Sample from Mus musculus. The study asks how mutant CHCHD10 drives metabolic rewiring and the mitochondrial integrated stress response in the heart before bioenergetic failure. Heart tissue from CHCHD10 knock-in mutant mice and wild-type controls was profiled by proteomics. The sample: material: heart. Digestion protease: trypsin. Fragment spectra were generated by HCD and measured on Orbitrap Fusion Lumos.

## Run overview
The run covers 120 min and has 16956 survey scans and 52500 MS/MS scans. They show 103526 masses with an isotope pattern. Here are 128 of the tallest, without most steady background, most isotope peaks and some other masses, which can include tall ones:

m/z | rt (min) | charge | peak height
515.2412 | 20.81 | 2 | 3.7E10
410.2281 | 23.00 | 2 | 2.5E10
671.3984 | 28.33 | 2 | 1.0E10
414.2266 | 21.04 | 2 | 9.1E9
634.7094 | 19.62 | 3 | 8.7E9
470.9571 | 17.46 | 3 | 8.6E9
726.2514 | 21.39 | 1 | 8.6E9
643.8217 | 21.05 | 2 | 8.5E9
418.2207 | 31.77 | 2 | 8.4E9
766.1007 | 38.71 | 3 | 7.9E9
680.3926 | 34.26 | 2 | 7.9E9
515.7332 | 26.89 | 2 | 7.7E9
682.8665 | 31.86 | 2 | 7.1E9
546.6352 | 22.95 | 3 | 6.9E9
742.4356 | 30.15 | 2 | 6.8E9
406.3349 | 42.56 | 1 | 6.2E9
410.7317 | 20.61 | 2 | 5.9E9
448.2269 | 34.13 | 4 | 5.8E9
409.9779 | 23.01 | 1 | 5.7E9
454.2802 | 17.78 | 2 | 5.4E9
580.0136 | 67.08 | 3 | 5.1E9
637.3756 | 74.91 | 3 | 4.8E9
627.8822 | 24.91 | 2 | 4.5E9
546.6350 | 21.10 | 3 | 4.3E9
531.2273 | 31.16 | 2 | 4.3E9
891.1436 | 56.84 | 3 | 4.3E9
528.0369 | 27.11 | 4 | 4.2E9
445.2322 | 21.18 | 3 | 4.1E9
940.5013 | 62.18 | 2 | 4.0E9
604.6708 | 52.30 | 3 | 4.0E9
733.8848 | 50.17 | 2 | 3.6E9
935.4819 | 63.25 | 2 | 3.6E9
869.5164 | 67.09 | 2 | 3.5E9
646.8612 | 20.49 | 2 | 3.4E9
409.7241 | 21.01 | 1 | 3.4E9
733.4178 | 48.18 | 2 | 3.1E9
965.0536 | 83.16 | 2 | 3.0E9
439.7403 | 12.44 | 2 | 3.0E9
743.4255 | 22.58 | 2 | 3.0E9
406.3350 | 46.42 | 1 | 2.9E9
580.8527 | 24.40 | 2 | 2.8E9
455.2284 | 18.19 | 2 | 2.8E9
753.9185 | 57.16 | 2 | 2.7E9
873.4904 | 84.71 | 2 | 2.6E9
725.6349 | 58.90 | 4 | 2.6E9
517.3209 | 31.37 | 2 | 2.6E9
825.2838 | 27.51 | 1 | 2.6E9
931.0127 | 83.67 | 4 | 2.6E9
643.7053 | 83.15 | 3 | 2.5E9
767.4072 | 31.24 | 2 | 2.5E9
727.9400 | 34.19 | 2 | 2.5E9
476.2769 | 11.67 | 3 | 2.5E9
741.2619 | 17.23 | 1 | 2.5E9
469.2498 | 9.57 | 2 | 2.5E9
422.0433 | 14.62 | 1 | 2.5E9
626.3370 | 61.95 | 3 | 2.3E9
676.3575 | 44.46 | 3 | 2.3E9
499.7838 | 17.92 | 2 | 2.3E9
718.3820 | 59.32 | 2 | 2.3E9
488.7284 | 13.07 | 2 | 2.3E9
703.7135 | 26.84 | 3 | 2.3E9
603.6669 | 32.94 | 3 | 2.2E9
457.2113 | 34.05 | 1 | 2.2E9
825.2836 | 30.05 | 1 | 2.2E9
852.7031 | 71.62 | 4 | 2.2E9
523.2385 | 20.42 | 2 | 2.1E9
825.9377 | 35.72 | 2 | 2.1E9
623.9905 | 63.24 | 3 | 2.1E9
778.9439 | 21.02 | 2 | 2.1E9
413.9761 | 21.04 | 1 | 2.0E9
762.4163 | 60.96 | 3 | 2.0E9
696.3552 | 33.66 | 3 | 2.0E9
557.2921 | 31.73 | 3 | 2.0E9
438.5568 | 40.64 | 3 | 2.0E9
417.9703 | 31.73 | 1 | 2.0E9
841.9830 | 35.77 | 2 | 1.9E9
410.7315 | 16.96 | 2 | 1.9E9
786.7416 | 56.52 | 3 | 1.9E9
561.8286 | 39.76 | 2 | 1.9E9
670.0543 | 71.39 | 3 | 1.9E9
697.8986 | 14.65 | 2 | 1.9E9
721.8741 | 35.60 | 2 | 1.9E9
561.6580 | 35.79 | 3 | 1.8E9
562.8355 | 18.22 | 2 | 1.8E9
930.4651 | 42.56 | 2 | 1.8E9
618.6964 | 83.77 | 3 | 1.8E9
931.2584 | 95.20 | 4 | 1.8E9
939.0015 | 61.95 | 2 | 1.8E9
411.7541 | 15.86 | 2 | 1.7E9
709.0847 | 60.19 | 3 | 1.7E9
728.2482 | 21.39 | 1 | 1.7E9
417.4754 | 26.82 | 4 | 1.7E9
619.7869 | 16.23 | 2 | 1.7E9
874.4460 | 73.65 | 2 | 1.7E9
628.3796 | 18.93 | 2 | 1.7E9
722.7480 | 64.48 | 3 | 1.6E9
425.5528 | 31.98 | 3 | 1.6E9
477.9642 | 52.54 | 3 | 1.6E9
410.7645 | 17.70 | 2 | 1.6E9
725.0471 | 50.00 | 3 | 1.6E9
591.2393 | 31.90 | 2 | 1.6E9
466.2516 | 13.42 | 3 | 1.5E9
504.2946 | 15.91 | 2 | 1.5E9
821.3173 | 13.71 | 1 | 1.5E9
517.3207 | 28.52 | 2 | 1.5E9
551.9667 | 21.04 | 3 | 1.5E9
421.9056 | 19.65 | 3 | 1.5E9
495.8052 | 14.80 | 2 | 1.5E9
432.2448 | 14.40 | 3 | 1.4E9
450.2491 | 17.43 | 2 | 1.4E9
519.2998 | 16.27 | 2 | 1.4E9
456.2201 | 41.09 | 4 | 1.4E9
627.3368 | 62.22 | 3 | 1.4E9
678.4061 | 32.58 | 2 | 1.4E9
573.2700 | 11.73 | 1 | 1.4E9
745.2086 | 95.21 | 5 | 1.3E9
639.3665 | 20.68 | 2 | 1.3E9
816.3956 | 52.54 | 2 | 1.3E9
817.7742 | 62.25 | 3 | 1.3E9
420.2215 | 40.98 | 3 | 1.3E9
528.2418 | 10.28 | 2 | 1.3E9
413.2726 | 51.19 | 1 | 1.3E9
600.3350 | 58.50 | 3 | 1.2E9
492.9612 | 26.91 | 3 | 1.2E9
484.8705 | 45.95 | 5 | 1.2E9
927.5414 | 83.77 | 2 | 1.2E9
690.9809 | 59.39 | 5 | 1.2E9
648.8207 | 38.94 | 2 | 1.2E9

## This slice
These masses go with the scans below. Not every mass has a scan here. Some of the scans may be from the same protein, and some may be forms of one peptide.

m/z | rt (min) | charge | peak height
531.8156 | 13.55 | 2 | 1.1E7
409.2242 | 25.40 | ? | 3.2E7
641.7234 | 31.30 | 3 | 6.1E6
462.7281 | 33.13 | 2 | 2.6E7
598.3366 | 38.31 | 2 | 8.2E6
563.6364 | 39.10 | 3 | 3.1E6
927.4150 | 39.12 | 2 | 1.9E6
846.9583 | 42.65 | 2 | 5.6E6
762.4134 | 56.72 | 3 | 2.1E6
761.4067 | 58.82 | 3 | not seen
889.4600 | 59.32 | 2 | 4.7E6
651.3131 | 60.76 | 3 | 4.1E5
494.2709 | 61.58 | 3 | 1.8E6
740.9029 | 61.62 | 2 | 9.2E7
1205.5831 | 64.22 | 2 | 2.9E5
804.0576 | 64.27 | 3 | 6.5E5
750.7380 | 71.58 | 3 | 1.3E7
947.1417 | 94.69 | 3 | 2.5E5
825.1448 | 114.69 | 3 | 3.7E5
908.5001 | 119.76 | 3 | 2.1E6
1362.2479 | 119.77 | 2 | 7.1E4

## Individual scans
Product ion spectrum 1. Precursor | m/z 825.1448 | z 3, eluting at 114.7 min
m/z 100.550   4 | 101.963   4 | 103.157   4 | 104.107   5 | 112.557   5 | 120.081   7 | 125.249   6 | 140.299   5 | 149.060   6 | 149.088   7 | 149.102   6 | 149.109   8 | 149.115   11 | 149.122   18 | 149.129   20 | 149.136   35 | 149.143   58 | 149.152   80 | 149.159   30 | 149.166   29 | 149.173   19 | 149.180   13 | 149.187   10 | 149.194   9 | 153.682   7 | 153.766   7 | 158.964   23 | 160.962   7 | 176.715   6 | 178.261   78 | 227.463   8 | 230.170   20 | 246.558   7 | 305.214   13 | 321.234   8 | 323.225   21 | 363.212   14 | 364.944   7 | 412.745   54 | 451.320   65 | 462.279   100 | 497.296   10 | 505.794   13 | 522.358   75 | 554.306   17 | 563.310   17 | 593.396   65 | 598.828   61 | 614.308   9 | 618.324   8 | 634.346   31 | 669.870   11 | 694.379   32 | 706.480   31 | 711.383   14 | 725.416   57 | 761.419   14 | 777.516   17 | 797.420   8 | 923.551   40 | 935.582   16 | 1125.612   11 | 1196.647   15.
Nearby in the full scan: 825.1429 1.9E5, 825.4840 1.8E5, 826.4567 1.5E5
Identified fragments: [(451.320, "y1 +K[+304.2071]"), (522.358, "y2 +A"), (593.396, "y3 +A"), (706.480, "y4 +L"), (777.516, "y5 +A"), (935.582, "y7 +SA"), (725.416, "b4"), (923.551, "b6 +VV"), (1125.612, "b8 +SD"), (1196.647, "b9 +A"), (305.214, "tag ion")]
First choice: [+304.2071]-YSAVVVSDAAATVSAALAAK[+304.2071]
Match confidence: confident

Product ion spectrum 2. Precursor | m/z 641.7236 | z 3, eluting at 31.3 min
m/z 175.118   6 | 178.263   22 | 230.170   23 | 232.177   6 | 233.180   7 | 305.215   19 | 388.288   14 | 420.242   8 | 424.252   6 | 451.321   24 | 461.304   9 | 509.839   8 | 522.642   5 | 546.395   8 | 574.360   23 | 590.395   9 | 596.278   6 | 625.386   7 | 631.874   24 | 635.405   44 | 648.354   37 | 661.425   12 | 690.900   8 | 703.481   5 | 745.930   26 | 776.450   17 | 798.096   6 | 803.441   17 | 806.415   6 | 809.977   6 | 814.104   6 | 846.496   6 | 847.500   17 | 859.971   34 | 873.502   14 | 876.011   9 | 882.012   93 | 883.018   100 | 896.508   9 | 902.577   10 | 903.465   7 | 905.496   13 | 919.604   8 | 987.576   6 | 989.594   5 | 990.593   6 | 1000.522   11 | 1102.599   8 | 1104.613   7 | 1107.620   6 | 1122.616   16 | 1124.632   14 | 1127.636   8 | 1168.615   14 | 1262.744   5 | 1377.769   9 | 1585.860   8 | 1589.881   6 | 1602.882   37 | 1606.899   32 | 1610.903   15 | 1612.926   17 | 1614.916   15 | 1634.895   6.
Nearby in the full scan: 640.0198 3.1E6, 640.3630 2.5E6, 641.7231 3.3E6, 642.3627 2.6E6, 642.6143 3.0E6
Identified fragments: [(451.321, "y1 +K[+304.2071]"), (919.604, "y5"), (509.839, "y6^2 +V"), (574.360, "y7^2 +E"), (1262.744, "y8 +D"), (631.874, "y8^2"), (1377.769, "y9 +D"), (546.395, "b2 +LK[+304.2071]"), (661.425, "b3 +D"), (776.450, "b4 +D"), (905.496, "b5 +E"), (590.395, "y2-NH3"), (703.481, "y3-NH3"), (902.577, "y5-NH3"), (305.215, "tag ion")]
First choice: LK[+304.2071]DDEVAQLRK[+304.2071]
Match confidence: confident

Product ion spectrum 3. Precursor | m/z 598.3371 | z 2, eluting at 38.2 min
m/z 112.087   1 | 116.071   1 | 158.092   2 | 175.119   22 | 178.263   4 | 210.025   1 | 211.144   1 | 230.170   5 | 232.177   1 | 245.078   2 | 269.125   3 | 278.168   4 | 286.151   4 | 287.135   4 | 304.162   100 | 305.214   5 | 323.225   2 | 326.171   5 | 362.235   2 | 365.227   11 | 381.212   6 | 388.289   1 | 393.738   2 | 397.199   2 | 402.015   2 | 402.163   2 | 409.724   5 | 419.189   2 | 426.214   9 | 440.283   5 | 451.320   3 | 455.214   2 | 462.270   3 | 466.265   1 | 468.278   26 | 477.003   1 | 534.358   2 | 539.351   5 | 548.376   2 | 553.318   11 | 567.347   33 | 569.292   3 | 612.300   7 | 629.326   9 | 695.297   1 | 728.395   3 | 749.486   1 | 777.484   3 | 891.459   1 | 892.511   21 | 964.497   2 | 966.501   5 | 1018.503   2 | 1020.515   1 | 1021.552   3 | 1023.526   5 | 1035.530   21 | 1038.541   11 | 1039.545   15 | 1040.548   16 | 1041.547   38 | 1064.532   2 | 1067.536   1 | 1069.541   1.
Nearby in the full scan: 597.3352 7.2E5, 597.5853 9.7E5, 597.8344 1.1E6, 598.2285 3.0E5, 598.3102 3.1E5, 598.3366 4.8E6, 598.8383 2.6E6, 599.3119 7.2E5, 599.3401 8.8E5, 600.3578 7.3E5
Identified fragments: [(175.119, "y1 +R"), (304.162, "y2 +E"), (419.189, "y3 +D"), (629.326, "y5 +PL"), (728.395, "y6 +V"), (468.278, "b1 +[+304.2071]-Y"), (567.347, "b2 +V"), (777.484, "b4 +PL"), (892.511, "b5 +D"), (1021.552, "b6 +E"), (158.092, "y1-NH3"), (286.151, "y2-H2O"), (287.135, "y2-NH3"), (402.163, "y3-NH3"), (612.300, "y5-NH3"), (440.283, "a1"), (539.351, "a2"), (749.486, "a4"), (211.144, "internal PL"), (245.078, "internal DE"), (326.171, "internal PLD"), (455.214, "internal PLDE"), (112.087, "Imm-R-NH3"), (305.214, "tag ion")]
First choice: [+304.2071]-YVPLDER
Match confidence: confident

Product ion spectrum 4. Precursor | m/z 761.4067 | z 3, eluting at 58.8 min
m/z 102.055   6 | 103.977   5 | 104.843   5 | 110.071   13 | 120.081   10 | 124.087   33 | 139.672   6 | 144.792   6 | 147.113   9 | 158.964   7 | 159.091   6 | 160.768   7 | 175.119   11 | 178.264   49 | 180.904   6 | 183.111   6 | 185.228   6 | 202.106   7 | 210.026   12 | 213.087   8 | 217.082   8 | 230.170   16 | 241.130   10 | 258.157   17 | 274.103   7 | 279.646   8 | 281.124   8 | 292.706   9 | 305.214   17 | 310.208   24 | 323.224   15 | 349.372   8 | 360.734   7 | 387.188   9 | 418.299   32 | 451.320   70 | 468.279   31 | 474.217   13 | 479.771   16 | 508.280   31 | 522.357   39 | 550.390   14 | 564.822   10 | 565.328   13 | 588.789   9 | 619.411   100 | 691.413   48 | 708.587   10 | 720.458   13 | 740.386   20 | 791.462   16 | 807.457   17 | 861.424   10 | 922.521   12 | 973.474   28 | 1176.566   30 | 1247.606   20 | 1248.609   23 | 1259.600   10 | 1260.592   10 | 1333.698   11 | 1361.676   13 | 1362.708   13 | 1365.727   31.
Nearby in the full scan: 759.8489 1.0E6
Identified fragments: [(451.320, "y1 +K[+304.2071]"), (522.357, "y2 +A"), (619.411, "y3 +P"), (310.208, "y3^2"), (720.458, "y4 +T"), (360.734, "y4^2"), (922.521, "y6 +SD"), (258.157, "b2 +TR"), (861.424, "b8"), (1176.566, "b11 +LSD"), (588.789, "b11^2"), (1247.606, "b12 +A"), (241.130, "b2-NH3"), (274.103, "internal SDA"), (387.188, "internal LSDA"), (120.081, "Imm-F"), (305.214, "tag ion"), (1248.609, "b12+i")]
First choice: TRPGSFQSLSDALSDTPAK[+304.2071]
Match confidence: confident

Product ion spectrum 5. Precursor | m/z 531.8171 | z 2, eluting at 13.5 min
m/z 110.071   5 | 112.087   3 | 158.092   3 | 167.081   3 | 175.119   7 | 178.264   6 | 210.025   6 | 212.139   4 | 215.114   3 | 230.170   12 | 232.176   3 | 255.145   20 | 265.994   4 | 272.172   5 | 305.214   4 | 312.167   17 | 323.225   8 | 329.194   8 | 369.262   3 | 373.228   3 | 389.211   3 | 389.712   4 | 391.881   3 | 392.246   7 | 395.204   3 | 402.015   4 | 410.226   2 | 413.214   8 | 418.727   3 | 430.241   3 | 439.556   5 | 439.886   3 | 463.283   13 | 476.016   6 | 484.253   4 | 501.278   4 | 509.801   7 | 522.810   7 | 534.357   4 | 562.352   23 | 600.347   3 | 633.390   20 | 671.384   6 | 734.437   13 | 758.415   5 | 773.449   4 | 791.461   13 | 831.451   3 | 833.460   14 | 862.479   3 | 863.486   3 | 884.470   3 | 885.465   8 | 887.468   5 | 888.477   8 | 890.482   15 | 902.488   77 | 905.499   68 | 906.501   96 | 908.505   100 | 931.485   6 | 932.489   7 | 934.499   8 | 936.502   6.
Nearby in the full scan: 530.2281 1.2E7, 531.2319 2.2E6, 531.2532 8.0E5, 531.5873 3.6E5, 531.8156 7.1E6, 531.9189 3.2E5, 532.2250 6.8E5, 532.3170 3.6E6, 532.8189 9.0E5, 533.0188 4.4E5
Identified fragments: [(175.119, "y1 +R"), (272.172, "y2 +P"), (329.194, "y3 +G"), (430.241, "y4 +T"), (501.278, "y5 +A"), (600.347, "y6 +V"), (671.384, "y7 +A"), (392.246, "b1 +[+304.2071]-S"), (463.283, "b2 +A"), (562.352, "b3 +V"), (633.390, "b4 +A"), (734.437, "b5 +T"), (791.461, "b6 +G"), (158.092, "y1-NH3"), (255.145, "y2-NH3"), (312.167, "y3-NH3"), (413.214, "y4-NH3"), (484.253, "y5-NH3"), (773.449, "b6-H2O"), (534.357, "a3"), (522.810, "precursor-H2O^2"), (112.087, "Imm-R-NH3"), (305.214, "tag ion")]
First choice: [+304.2071]-SAVATGPR
Match confidence: confident

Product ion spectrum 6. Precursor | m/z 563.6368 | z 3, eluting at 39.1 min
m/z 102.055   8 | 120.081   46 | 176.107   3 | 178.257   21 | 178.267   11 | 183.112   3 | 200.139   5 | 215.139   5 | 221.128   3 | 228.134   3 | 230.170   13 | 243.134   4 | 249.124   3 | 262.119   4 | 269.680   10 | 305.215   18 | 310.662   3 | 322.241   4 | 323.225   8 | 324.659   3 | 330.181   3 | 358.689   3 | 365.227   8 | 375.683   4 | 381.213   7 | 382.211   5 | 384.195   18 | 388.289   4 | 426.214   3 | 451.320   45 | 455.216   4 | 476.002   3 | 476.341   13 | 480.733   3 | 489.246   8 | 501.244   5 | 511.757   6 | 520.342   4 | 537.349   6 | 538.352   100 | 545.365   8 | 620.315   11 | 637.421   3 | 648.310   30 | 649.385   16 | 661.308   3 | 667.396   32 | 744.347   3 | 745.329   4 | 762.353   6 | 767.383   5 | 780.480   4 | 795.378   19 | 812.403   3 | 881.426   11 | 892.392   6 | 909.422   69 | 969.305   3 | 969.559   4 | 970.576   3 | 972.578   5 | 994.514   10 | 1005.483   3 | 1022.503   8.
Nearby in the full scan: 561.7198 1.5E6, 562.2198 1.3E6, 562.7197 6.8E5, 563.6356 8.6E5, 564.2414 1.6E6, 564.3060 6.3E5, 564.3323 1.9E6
Identified fragments: [(451.320, "y1 +K[+304.2071]"), (538.352, "y2 +S"), (269.680, "y2^2"), (667.396, "y3 +E"), (780.480, "y4 +L"), (249.124, "b2 +FT"), (648.310, "b5 +RNE"), (324.659, "b5^2"), (795.378, "b6 +F"), (909.422, "b7 +N"), (455.216, "b7^2"), (1022.503, "b8 +L"), (511.757, "b8^2"), (520.342, "y2-H2O"), (649.385, "y3-H2O"), (892.392, "b7-NH3"), (1005.483, "b8-NH3"), (221.128, "a2"), (620.315, "a5"), (767.383, "a6"), (881.426, "a7"), (994.514, "a8"), (200.139, "internal NL-CO"), (215.139, "internal LE-CO"), (228.134, "internal NL"), (243.134, "internal LE"), (262.119, "internal FN"), (501.244, "internal TRNE"), (102.055, "Imm-E"), (120.081, "Imm-F"), (305.215, "tag ion")]
First choice: FTRNEFNLESK[+304.2071]
Match confidence: confident

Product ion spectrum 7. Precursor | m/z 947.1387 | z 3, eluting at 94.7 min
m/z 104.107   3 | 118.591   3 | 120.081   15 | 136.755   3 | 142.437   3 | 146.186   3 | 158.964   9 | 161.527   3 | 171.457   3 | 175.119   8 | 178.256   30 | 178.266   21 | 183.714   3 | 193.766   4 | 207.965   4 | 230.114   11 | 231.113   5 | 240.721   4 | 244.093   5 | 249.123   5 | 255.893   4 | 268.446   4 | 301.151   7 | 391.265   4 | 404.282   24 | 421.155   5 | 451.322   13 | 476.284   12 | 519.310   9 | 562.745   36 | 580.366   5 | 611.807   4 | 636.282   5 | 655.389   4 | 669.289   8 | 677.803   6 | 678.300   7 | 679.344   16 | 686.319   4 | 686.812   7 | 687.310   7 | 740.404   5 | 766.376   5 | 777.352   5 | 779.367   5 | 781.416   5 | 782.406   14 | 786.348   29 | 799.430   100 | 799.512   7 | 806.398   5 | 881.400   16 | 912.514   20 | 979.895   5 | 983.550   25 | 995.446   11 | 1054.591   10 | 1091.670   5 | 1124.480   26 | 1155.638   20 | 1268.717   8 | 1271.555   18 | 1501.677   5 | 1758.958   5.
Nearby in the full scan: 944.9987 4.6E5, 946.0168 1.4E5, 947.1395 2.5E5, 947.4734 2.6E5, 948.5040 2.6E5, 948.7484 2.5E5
Identified fragments: [(175.119, "y1 +R"), (476.284, "y4 +SLT"), (799.430, "y7 +PPE"), (912.514, "y8 +I"), (983.550, "y9 +A"), (1054.591, "y10 +A"), (1155.638, "y11 +T"), (1268.717, "y12 +L"), (404.282, "b1 +[+304.2071]-V"), (519.310, "b2 +N[+0.9840]"), (679.344, "b3 +C[+57.0215]"), (766.376, "b4 +S"), (881.400, "b5 +D"), (995.446, "b6 +N"), (1124.480, "b7 +E"), (1271.555, "b8 +F"), (781.416, "y7-H2O"), (782.406, "y7-NH3"), (230.114, "internal TQ"), (231.113, "internal FT-H2O"), (244.093, "internal NE"), (249.123, "internal FT"), (301.151, "internal TQA"), (120.081, "Imm-F")]
First choice: [+304.2071]-VN[+0.9840]C[+57.0215]SDNEFTQALTAAIPPESLTR
Match confidence: confident

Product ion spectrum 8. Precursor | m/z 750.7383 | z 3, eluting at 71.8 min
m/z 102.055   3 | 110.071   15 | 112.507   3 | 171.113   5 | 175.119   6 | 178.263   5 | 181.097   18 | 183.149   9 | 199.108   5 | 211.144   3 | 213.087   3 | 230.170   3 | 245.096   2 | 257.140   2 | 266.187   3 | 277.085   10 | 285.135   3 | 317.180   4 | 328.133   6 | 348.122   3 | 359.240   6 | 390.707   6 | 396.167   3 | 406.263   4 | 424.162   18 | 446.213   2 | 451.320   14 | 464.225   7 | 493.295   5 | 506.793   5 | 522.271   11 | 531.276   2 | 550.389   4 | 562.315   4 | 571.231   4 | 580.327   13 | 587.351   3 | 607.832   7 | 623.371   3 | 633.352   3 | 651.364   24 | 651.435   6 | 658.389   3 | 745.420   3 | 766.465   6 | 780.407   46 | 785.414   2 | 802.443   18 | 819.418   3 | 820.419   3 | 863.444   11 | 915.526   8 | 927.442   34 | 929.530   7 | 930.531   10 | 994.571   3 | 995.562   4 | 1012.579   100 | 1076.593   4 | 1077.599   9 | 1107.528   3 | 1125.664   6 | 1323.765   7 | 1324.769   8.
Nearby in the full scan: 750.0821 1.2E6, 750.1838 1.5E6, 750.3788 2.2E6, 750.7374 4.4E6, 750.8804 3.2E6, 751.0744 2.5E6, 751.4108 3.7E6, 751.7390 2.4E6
Identified fragments: [(175.119, "y1 +R"), (359.240, "y3 +AI"), (587.351, "y5 +VE"), (658.389, "y6 +A"), (745.420, "y7 +S"), (802.443, "y8 +G"), (915.526, "y9 +L"), (1012.579, "y10 +P"), (506.793, "y10^2"), (1125.664, "y11 +I"), (1323.765, "y13 +PT"), (406.263, "b1 +[+304.2071]-T"), (493.295, "b2 +S"), (580.327, "b3 +S"), (651.364, "b4 +A"), (780.407, "b5 +E"), (927.442, "b6 +M[+15.9949]"), (785.414, "y8-NH3"), (994.571, "y10-H2O"), (995.562, "y10-NH3"), (562.315, "b3-H2O"), (633.352, "b4-H2O"), (863.444, "b6-CH4SO"), (1107.528, "b8-H2O"), (623.371, "a4"), (171.113, "internal LG"), (181.097, "internal PT-H2O"), (183.149, "internal IP-CO"), (199.108, "internal PT"), (211.144, "internal IP"), (245.096, "internal M[+15.9949]P"), (277.085, "internal EM[+15.9949]"), (348.122, "internal AEM[+15.9949]"), (102.055, "Imm-E"), (1324.769, "y13+i")]
First choice: [+304.2071]-TSSAEM[+15.9949]PTIPLGSAVEAIR
Match confidence: confident

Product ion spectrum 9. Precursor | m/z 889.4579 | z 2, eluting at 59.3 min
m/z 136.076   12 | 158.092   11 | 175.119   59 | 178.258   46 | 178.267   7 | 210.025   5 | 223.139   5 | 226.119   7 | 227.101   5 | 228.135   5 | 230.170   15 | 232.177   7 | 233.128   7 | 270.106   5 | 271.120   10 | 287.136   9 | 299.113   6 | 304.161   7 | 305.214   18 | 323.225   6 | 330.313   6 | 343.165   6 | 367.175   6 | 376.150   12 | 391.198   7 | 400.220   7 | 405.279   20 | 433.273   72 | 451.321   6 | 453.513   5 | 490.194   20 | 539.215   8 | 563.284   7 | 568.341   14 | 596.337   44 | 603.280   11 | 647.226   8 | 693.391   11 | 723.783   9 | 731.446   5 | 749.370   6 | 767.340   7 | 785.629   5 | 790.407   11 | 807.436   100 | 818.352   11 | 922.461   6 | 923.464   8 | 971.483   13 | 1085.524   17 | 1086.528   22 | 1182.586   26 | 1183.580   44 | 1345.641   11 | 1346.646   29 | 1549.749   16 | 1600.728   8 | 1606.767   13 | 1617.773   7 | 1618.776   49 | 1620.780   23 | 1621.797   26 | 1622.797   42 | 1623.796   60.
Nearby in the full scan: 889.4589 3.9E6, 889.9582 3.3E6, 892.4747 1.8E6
Identified fragments: [(175.119, "y1 +R"), (304.161, "y2 +E"), (807.436, "y6"), (922.461, "y7 +N[+0.9840]"), (1182.586, "y9 +PY"), (1345.641, "y10 +Y"), (433.273, "b1 +[+304.2071]-Q"), (596.337, "b2 +Y"), (693.391, "b3 +P"), (971.483, "b5 +YN[+0.9840]"), (1085.524, "b6 +N"), (158.092, "y1-NH3"), (287.136, "y2-NH3"), (400.220, "y3-NH3"), (563.284, "y4-NH3"), (790.407, "y6-NH3"), (405.279, "a1"), (568.341, "a2"), (228.135, "internal NL"), (343.165, "internal N[+0.9840]NL"), (376.150, "internal PYN[+0.9840]"), (391.198, "internal NLY"), (490.194, "internal PYN[+0.9840]N"), (539.215, "internal YPYN[+0.9840]"), (603.280, "internal PYN[+0.9840]NL"), (136.076, "Imm-Y"), (305.214, "tag ion"), (1086.528, "b6+i")]
First choice: [+304.2071]-QYPYN[+0.9840]NLYLER
Match confidence: confident

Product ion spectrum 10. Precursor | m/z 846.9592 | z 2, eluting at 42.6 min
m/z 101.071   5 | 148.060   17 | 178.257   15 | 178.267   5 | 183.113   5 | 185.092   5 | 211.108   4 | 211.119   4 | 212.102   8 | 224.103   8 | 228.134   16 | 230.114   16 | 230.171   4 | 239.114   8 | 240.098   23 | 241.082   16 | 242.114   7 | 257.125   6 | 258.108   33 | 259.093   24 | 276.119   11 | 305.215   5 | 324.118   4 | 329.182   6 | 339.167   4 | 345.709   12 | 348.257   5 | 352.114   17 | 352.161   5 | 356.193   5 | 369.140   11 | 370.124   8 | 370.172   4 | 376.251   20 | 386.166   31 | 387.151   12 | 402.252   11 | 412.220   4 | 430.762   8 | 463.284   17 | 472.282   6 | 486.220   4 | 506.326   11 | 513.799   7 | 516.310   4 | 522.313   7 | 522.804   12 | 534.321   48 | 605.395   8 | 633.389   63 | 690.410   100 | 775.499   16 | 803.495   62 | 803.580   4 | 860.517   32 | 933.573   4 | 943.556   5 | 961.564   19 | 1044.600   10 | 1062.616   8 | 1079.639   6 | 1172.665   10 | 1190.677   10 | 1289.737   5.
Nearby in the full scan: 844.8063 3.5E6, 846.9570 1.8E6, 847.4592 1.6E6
Identified fragments: [(148.060, "y1 +E"), (276.119, "y2 +Q"), (376.251, "b1 +[+304.2071]-A"), (463.284, "b2 +S"), (534.321, "b3 +A"), (633.389, "b4 +V"), (690.410, "b5 +G"), (803.495, "b6 +I"), (860.517, "b7 +G"), (961.564, "b8 +T"), (1062.616, "b9 +T"), (1190.677, "b10 +Q"), (1289.737, "b11 +V"), (258.108, "y2-H2O"), (259.093, "y2-NH3"), (386.166, "y3-H2O"), (387.151, "y3-NH3"), (486.220, "y4-NH3"), (516.310, "b3-H2O"), (943.556, "b8-H2O"), (1044.600, "b9-H2O"), (1172.665, "b10-H2O"), (348.257, "a1"), (506.326, "a3"), (605.395, "a4"), (775.499, "a6"), (933.573, "a8"), (212.102, "internal TQ-H2O"), (228.134, "internal QV"), (230.114, "internal TQ"), (257.125, "internal QQ"), (329.182, "internal TQV"), (356.193, "internal QVQ"), (101.071, "Imm-Q"), (305.215, "tag ion")]
First choice: [+304.2071]-ASAVGIGTTQVQQE
Match confidence: confident

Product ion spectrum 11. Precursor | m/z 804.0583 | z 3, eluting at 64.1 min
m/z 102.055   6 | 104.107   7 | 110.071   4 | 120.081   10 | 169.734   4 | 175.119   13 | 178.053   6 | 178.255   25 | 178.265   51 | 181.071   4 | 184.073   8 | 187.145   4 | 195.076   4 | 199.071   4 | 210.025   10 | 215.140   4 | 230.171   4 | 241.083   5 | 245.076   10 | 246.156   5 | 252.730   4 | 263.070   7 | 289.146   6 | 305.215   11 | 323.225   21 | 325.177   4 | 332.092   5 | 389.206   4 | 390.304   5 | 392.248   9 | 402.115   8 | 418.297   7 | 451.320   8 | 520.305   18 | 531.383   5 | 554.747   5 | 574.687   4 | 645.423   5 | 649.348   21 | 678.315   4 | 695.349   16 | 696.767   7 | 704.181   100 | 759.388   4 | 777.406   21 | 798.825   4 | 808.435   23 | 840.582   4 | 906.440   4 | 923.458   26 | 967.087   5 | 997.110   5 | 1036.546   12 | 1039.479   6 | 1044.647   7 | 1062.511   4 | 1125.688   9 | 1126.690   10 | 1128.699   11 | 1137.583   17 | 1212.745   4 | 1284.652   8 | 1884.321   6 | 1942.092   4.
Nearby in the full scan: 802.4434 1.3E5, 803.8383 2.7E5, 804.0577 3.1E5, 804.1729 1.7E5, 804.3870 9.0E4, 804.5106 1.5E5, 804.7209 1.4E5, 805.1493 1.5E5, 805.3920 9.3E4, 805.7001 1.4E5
Identified fragments: [(175.119, "y1 +R"), (246.156, "y2 +A"), (695.349, "y6"), (808.435, "y7 +I"), (923.458, "y8 +D"), (1036.546, "y9 +L"), (1137.583, "y10 +T"), (1284.652, "y11 +F"), (392.248, "b1 +[+304.2071]-S"), (520.305, "b2 +Q"), (649.348, "b3 +E"), (777.406, "b4 +Q"), (1039.479, "b6 +M[+15.9949]D"), (678.315, "y6-NH3"), (759.388, "b4-H2O"), (906.440, "b5-H2O"), (102.055, "Imm-E"), (120.081, "Imm-F"), (305.215, "tag ion")]
First choice: [+304.2071]-SQEQM[+15.9949]DSFTLDINTAYAR
Match confidence: confident

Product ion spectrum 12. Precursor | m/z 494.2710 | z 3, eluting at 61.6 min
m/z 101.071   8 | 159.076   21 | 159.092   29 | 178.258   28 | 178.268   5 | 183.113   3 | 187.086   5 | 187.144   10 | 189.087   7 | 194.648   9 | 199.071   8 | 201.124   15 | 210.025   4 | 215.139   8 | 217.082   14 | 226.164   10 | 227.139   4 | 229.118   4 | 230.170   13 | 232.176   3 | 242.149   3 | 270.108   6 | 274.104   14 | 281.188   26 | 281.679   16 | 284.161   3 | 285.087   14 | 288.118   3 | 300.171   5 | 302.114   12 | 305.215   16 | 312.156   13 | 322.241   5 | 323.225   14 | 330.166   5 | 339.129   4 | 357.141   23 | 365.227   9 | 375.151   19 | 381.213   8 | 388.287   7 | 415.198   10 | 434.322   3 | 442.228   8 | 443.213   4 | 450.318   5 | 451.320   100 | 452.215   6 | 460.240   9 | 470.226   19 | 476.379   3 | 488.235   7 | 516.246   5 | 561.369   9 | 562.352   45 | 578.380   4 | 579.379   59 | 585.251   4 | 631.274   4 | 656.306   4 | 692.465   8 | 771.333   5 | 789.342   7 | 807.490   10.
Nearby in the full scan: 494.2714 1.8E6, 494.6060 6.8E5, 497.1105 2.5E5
Identified fragments: [(451.320, "y1 +K[+304.2071]"), (226.164, "y1^2"), (579.379, "y2 +Q"), (692.465, "y3 +I"), (807.490, "y4 +D"), (159.076, "b2 +SA"), (274.104, "b3 +D"), (375.151, "b4 +T"), (488.235, "b5 +L"), (789.342, "b7 +WD"), (561.369, "y2-H2O"), (562.352, "y2-NH3"), (281.679, "y2-NH3^2"), (357.141, "b4-H2O"), (470.226, "b5-H2O"), (656.306, "b6-H2O"), (771.333, "b7-H2O"), (460.240, "a5"), (187.144, "internal TL-CO"), (189.087, "internal DT-CO"), (199.071, "internal DT-H2O"), (201.124, "internal DI-CO"), (215.139, "internal TL"), (217.082, "internal DT"), (229.118, "internal DI"), (242.149, "internal IQ"), (270.108, "internal ADT-H2O"), (288.118, "internal ADT"), (300.171, "internal LW"), (302.114, "internal WD"), (312.156, "internal DTL-H2O"), (330.166, "internal DTL"), (415.198, "internal LWD"), (516.246, "internal DTLW"), (101.071, "Imm-Q"), (159.092, "Imm-W"), (305.215, "tag ion")]
First choice: SADTLWDIQK[+304.2071]
Match confidence: confident

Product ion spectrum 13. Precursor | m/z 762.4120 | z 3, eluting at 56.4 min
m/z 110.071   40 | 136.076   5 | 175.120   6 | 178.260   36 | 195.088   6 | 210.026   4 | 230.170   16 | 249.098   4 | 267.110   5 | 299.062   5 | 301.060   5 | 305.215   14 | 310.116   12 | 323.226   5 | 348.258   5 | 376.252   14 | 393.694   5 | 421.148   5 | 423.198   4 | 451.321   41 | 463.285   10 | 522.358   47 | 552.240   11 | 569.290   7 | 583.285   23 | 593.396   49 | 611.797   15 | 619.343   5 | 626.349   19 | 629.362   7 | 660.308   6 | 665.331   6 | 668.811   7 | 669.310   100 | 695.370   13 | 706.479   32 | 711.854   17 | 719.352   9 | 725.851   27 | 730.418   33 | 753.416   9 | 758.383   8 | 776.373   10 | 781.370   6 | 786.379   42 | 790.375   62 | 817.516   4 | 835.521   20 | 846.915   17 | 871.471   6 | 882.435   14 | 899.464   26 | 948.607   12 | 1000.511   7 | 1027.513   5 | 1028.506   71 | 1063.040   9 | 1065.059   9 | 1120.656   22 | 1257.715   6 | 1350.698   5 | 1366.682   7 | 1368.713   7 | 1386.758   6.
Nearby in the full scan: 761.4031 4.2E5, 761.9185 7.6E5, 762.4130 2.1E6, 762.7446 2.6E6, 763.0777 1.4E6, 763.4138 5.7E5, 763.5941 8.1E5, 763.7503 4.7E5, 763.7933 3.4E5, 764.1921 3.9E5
Identified fragments: [(451.321, "y1 +K[+304.2071]"), (522.358, "y2 +A"), (593.396, "y3 +A"), (706.479, "y4 +L"), (835.521, "y5 +E"), (948.607, "y6 +L"), (1120.656, "y8 +GD"), (1257.715, "y9 +H"), (629.362, "y9^2"), (1386.758, "y10 +E"), (376.252, "b1 +[+304.2071]-A"), (463.285, "b2 +S"), (626.349, "b3 +Y"), (786.379, "b4 +C[+57.0215]"), (899.464, "b5 +I"), (1028.506, "b6 +E"), (583.285, "b7^2 +H"), (611.797, "b8^2 +G"), (669.310, "b9^2 +D"), (725.851, "b10^2 +L"), (790.375, "b11^2 +E"), (846.915, "b12^2 +L"), (882.435, "b13^2 +A"), (817.516, "y5-H2O"), (660.308, "b9-H2O^2"), (781.370, "b11-H2O^2"), (348.258, "a1"), (758.383, "a4"), (871.471, "a5"), (1000.511, "a6"), (195.088, "internal HG"), (249.098, "internal EH-H2O"), (267.110, "internal EH"), (310.116, "internal HGD"), (423.198, "internal HGDL"), (110.071, "Imm-H"), (136.076, "Imm-Y"), (305.215, "tag ion")]
First choice: [+304.2071]-ASYC[+57.0215]IEHGDLELAAK[+304.2071]
Match confidence: confident

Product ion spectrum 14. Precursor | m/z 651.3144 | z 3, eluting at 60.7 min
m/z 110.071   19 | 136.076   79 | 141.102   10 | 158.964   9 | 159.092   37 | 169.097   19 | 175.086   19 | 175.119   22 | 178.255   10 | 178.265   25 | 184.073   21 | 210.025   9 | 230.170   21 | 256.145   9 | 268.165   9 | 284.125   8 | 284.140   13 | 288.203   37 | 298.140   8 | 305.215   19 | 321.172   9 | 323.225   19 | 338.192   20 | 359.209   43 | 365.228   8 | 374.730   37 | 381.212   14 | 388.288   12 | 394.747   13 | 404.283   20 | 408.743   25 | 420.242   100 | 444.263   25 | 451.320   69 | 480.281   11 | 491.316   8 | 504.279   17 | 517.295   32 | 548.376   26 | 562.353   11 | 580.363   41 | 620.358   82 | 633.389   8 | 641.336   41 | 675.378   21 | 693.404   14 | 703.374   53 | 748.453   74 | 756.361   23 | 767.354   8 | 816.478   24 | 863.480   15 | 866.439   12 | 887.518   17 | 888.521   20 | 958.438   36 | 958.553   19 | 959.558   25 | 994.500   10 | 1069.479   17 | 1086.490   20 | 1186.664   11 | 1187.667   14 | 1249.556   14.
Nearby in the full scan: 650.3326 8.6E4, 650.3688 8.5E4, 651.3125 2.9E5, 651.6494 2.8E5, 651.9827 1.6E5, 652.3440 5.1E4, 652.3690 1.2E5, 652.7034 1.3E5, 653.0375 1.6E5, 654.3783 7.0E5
Identified fragments: [(175.119, "y1 +R"), (288.203, "y2 +L"), (504.279, "y4 +SE"), (641.336, "y5 +H"), (321.172, "y5^2"), (756.361, "y6 +D"), (958.438, "y7 +W[+15.9949]"), (1086.490, "y8 +Q"), (1249.556, "y9 +Y"), (420.242, "b1 +[+304.2071]-D"), (517.295, "b2 +P"), (703.374, "b3 +W"), (866.439, "b4 +Y"), (994.500, "b5 +Q"), (1069.479, "y8-NH3"), (675.378, "a3"), (110.071, "Imm-H"), (136.076, "Imm-Y"), (159.092, "Imm-W"), (305.215, "tag ion")]
First choice: [+304.2071]-DPWYQW[+15.9949]DHSELR
Match confidence: probable

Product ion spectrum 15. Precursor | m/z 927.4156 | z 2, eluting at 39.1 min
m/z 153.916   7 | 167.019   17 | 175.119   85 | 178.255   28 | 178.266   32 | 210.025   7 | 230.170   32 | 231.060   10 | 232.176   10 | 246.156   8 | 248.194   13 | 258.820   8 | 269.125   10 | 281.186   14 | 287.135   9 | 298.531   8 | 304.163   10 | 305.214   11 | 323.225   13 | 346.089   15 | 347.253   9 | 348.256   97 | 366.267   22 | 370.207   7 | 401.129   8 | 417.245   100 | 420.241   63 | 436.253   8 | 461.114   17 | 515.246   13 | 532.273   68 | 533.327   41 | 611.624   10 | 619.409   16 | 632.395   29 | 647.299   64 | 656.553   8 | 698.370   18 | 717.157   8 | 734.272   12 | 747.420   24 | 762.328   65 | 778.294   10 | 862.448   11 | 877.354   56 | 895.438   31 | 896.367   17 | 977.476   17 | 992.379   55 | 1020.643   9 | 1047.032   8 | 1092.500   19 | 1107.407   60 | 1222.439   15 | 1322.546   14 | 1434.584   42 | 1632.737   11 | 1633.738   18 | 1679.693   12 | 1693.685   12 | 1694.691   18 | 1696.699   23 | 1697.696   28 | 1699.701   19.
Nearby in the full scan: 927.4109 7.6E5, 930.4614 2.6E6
Identified fragments: [(175.119, "y1 +R"), (304.163, "y2 +E"), (417.245, "y3 +L"), (532.273, "y4 +D"), (647.299, "y5 +D"), (762.328, "y6 +D"), (877.354, "y7 +D"), (992.379, "y8 +D"), (1107.407, "y9 +D"), (1222.439, "y10 +D"), (1434.584, "y12 +IV"), (420.241, "b1 +[+304.2071]-D"), (533.327, "b2 +I"), (632.395, "b3 +V"), (747.420, "b4 +D"), (862.448, "b5 +D"), (977.476, "b6 +D"), (1092.500, "b7 +D"), (1322.546, "b9 +DD"), (1679.693, "b12 +DLE"), (287.135, "y2-NH3"), (515.246, "y4-NH3"), (231.060, "internal DD"), (346.089, "internal DDD"), (461.114, "internal DDDD"), (305.214, "tag ion")]
First choice: [+304.2071]-DIVDDDDDDDLER
Match confidence: confident

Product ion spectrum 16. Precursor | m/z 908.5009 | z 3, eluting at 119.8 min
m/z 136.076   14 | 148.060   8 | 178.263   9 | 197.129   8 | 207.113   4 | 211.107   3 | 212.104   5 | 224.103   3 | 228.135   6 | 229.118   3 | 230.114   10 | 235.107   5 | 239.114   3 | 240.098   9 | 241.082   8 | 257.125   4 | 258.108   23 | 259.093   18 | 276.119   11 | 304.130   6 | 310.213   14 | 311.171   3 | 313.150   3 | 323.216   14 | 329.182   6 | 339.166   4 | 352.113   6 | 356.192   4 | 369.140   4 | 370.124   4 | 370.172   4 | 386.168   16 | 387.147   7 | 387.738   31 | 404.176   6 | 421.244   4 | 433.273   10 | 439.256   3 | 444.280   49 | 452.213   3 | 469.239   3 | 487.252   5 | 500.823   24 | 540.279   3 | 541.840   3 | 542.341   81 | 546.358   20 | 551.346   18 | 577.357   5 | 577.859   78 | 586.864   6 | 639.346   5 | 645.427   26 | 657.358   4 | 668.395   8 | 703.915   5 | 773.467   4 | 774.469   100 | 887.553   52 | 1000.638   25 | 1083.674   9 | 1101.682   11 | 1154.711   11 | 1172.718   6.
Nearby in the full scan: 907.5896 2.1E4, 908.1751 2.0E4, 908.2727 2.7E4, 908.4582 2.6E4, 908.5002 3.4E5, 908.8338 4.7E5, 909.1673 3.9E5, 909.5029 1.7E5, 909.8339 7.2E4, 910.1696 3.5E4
Identified fragments: [(148.060, "y1 +E"), (276.119, "y2 +Q"), (404.176, "y3 +Q"), (433.273, "b1 +[+304.2071]-Q"), (546.358, "b2 +I"), (645.427, "b3 +V"), (774.469, "b4 +E"), (887.553, "b5 +I"), (1000.638, "b6 +L"), (1101.682, "b7 +T"), (1172.718, "b8 +A"), (258.108, "y2-H2O"), (259.093, "y2-NH3"), (386.168, "y3-H2O"), (387.147, "y3-NH3"), (1083.674, "b7-H2O"), (1154.711, "b8-H2O"), (207.113, "internal AY-CO"), (211.107, "internal VE-H2O"), (212.104, "internal TQ-H2O"), (228.135, "internal QV"), (229.118, "internal VE"), (230.114, "internal TQ"), (235.107, "internal AY"), (257.125, "internal QQ"), (311.171, "internal TQV-H2O"), (329.182, "internal TQV"), (356.192, "internal QVQ"), (136.076, "Imm-Y")]
First choice: [+304.2071]-QIVEILTAYASAVGIGTTQVQQE
Match confidence: confident

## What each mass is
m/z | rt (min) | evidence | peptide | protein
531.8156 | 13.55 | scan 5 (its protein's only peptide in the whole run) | [+304.2071]-SAVATGPR | Cenpv (rests on one peptide)
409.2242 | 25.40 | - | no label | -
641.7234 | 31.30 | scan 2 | LK[+304.2071]DDEVAQLRK[+304.2071] | Ldhb
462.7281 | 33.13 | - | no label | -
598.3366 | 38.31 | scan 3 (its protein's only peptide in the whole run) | [+304.2071]-YVPLDER | Slc27a1 (rests on one peptide)
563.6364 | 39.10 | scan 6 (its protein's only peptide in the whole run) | FTRNEFNLESK[+304.2071] | Rab11b (or a close relative) (rests on one peptide)
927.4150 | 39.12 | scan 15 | [+304.2071]-DIVDDDDDDDLER | Vipas39
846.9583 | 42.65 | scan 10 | [+304.2071]-ASAVGIGTTQVQQE | Immt
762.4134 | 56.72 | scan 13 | [+304.2071]-ASYC[+57.0215]IEHGDLELAAK[+304.2071] | Immt
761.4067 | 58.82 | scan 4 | TRPGSFQSLSDALSDTPAK[+304.2071] | Vipas39
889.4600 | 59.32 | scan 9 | [+304.2071]-QYPYN[+0.9840]NLYLER | Ndufb8
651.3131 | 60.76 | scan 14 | [+304.2071]-DPWYQW[+15.9949]DHSELR | Ndufb8
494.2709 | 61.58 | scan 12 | SADTLWDIQK[+304.2071] | Ldhb
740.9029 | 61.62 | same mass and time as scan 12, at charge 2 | SADTLWDIQK[+304.2071] | Ldhb
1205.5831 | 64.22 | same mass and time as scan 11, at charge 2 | [+304.2071]-SQEQM[+15.9949]DSFTLDINTAYAR | Immt
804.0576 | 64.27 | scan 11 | [+304.2071]-SQEQM[+15.9949]DSFTLDINTAYAR | Immt
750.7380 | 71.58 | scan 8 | [+304.2071]-TSSAEM[+15.9949]PTIPLGSAVEAIR | Immt
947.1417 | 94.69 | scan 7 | [+304.2071]-VN[+0.9840]C[+57.0215]SDNEFTQALTAAIPPESLTR | Immt
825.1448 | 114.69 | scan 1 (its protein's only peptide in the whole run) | [+304.2071]-YSAVVVSDAAATVSAALAAK[+304.2071] | Pdlim5 (rests on one peptide)
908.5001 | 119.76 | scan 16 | [+304.2071]-QIVEILTAYASAVGIGTTQVQQE | Immt
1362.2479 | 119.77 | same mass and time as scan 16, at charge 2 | [+304.2071]-QIVEILTAYASAVGIGTTQVQQE | Immt

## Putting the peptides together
- Scans 2 and 12: 2 peptides of L-lactate dehydrogenase B chain (Ldhb, P16125). These scans cover residues 309-329 of its 334 residues.
- Scans 4 and 15: 2 peptides of Spermatogenesis-defective protein 39 homolog (Vipas39, Q8BGQ1). These scans cover residues 44-56 and 115-133 of its 491 residues.
- Scans 7, 8, 10, 11, 13 and 16: 6 peptides of MICOS complex subunit Mic60 (Immt, Q8CAQ8). These scans cover residues 527-544, 581-622, 693-707 and 735-757 of its 757 residues.
- Scans 9 and 14: 2 peptides of NADH dehydrogenase [ubiquinone] 1 beta subcomplex subunit 8, mitochondrial (Ndufb8, Q9D6J5). These scans cover residues 87-98 and 160-170 of its 186 residues.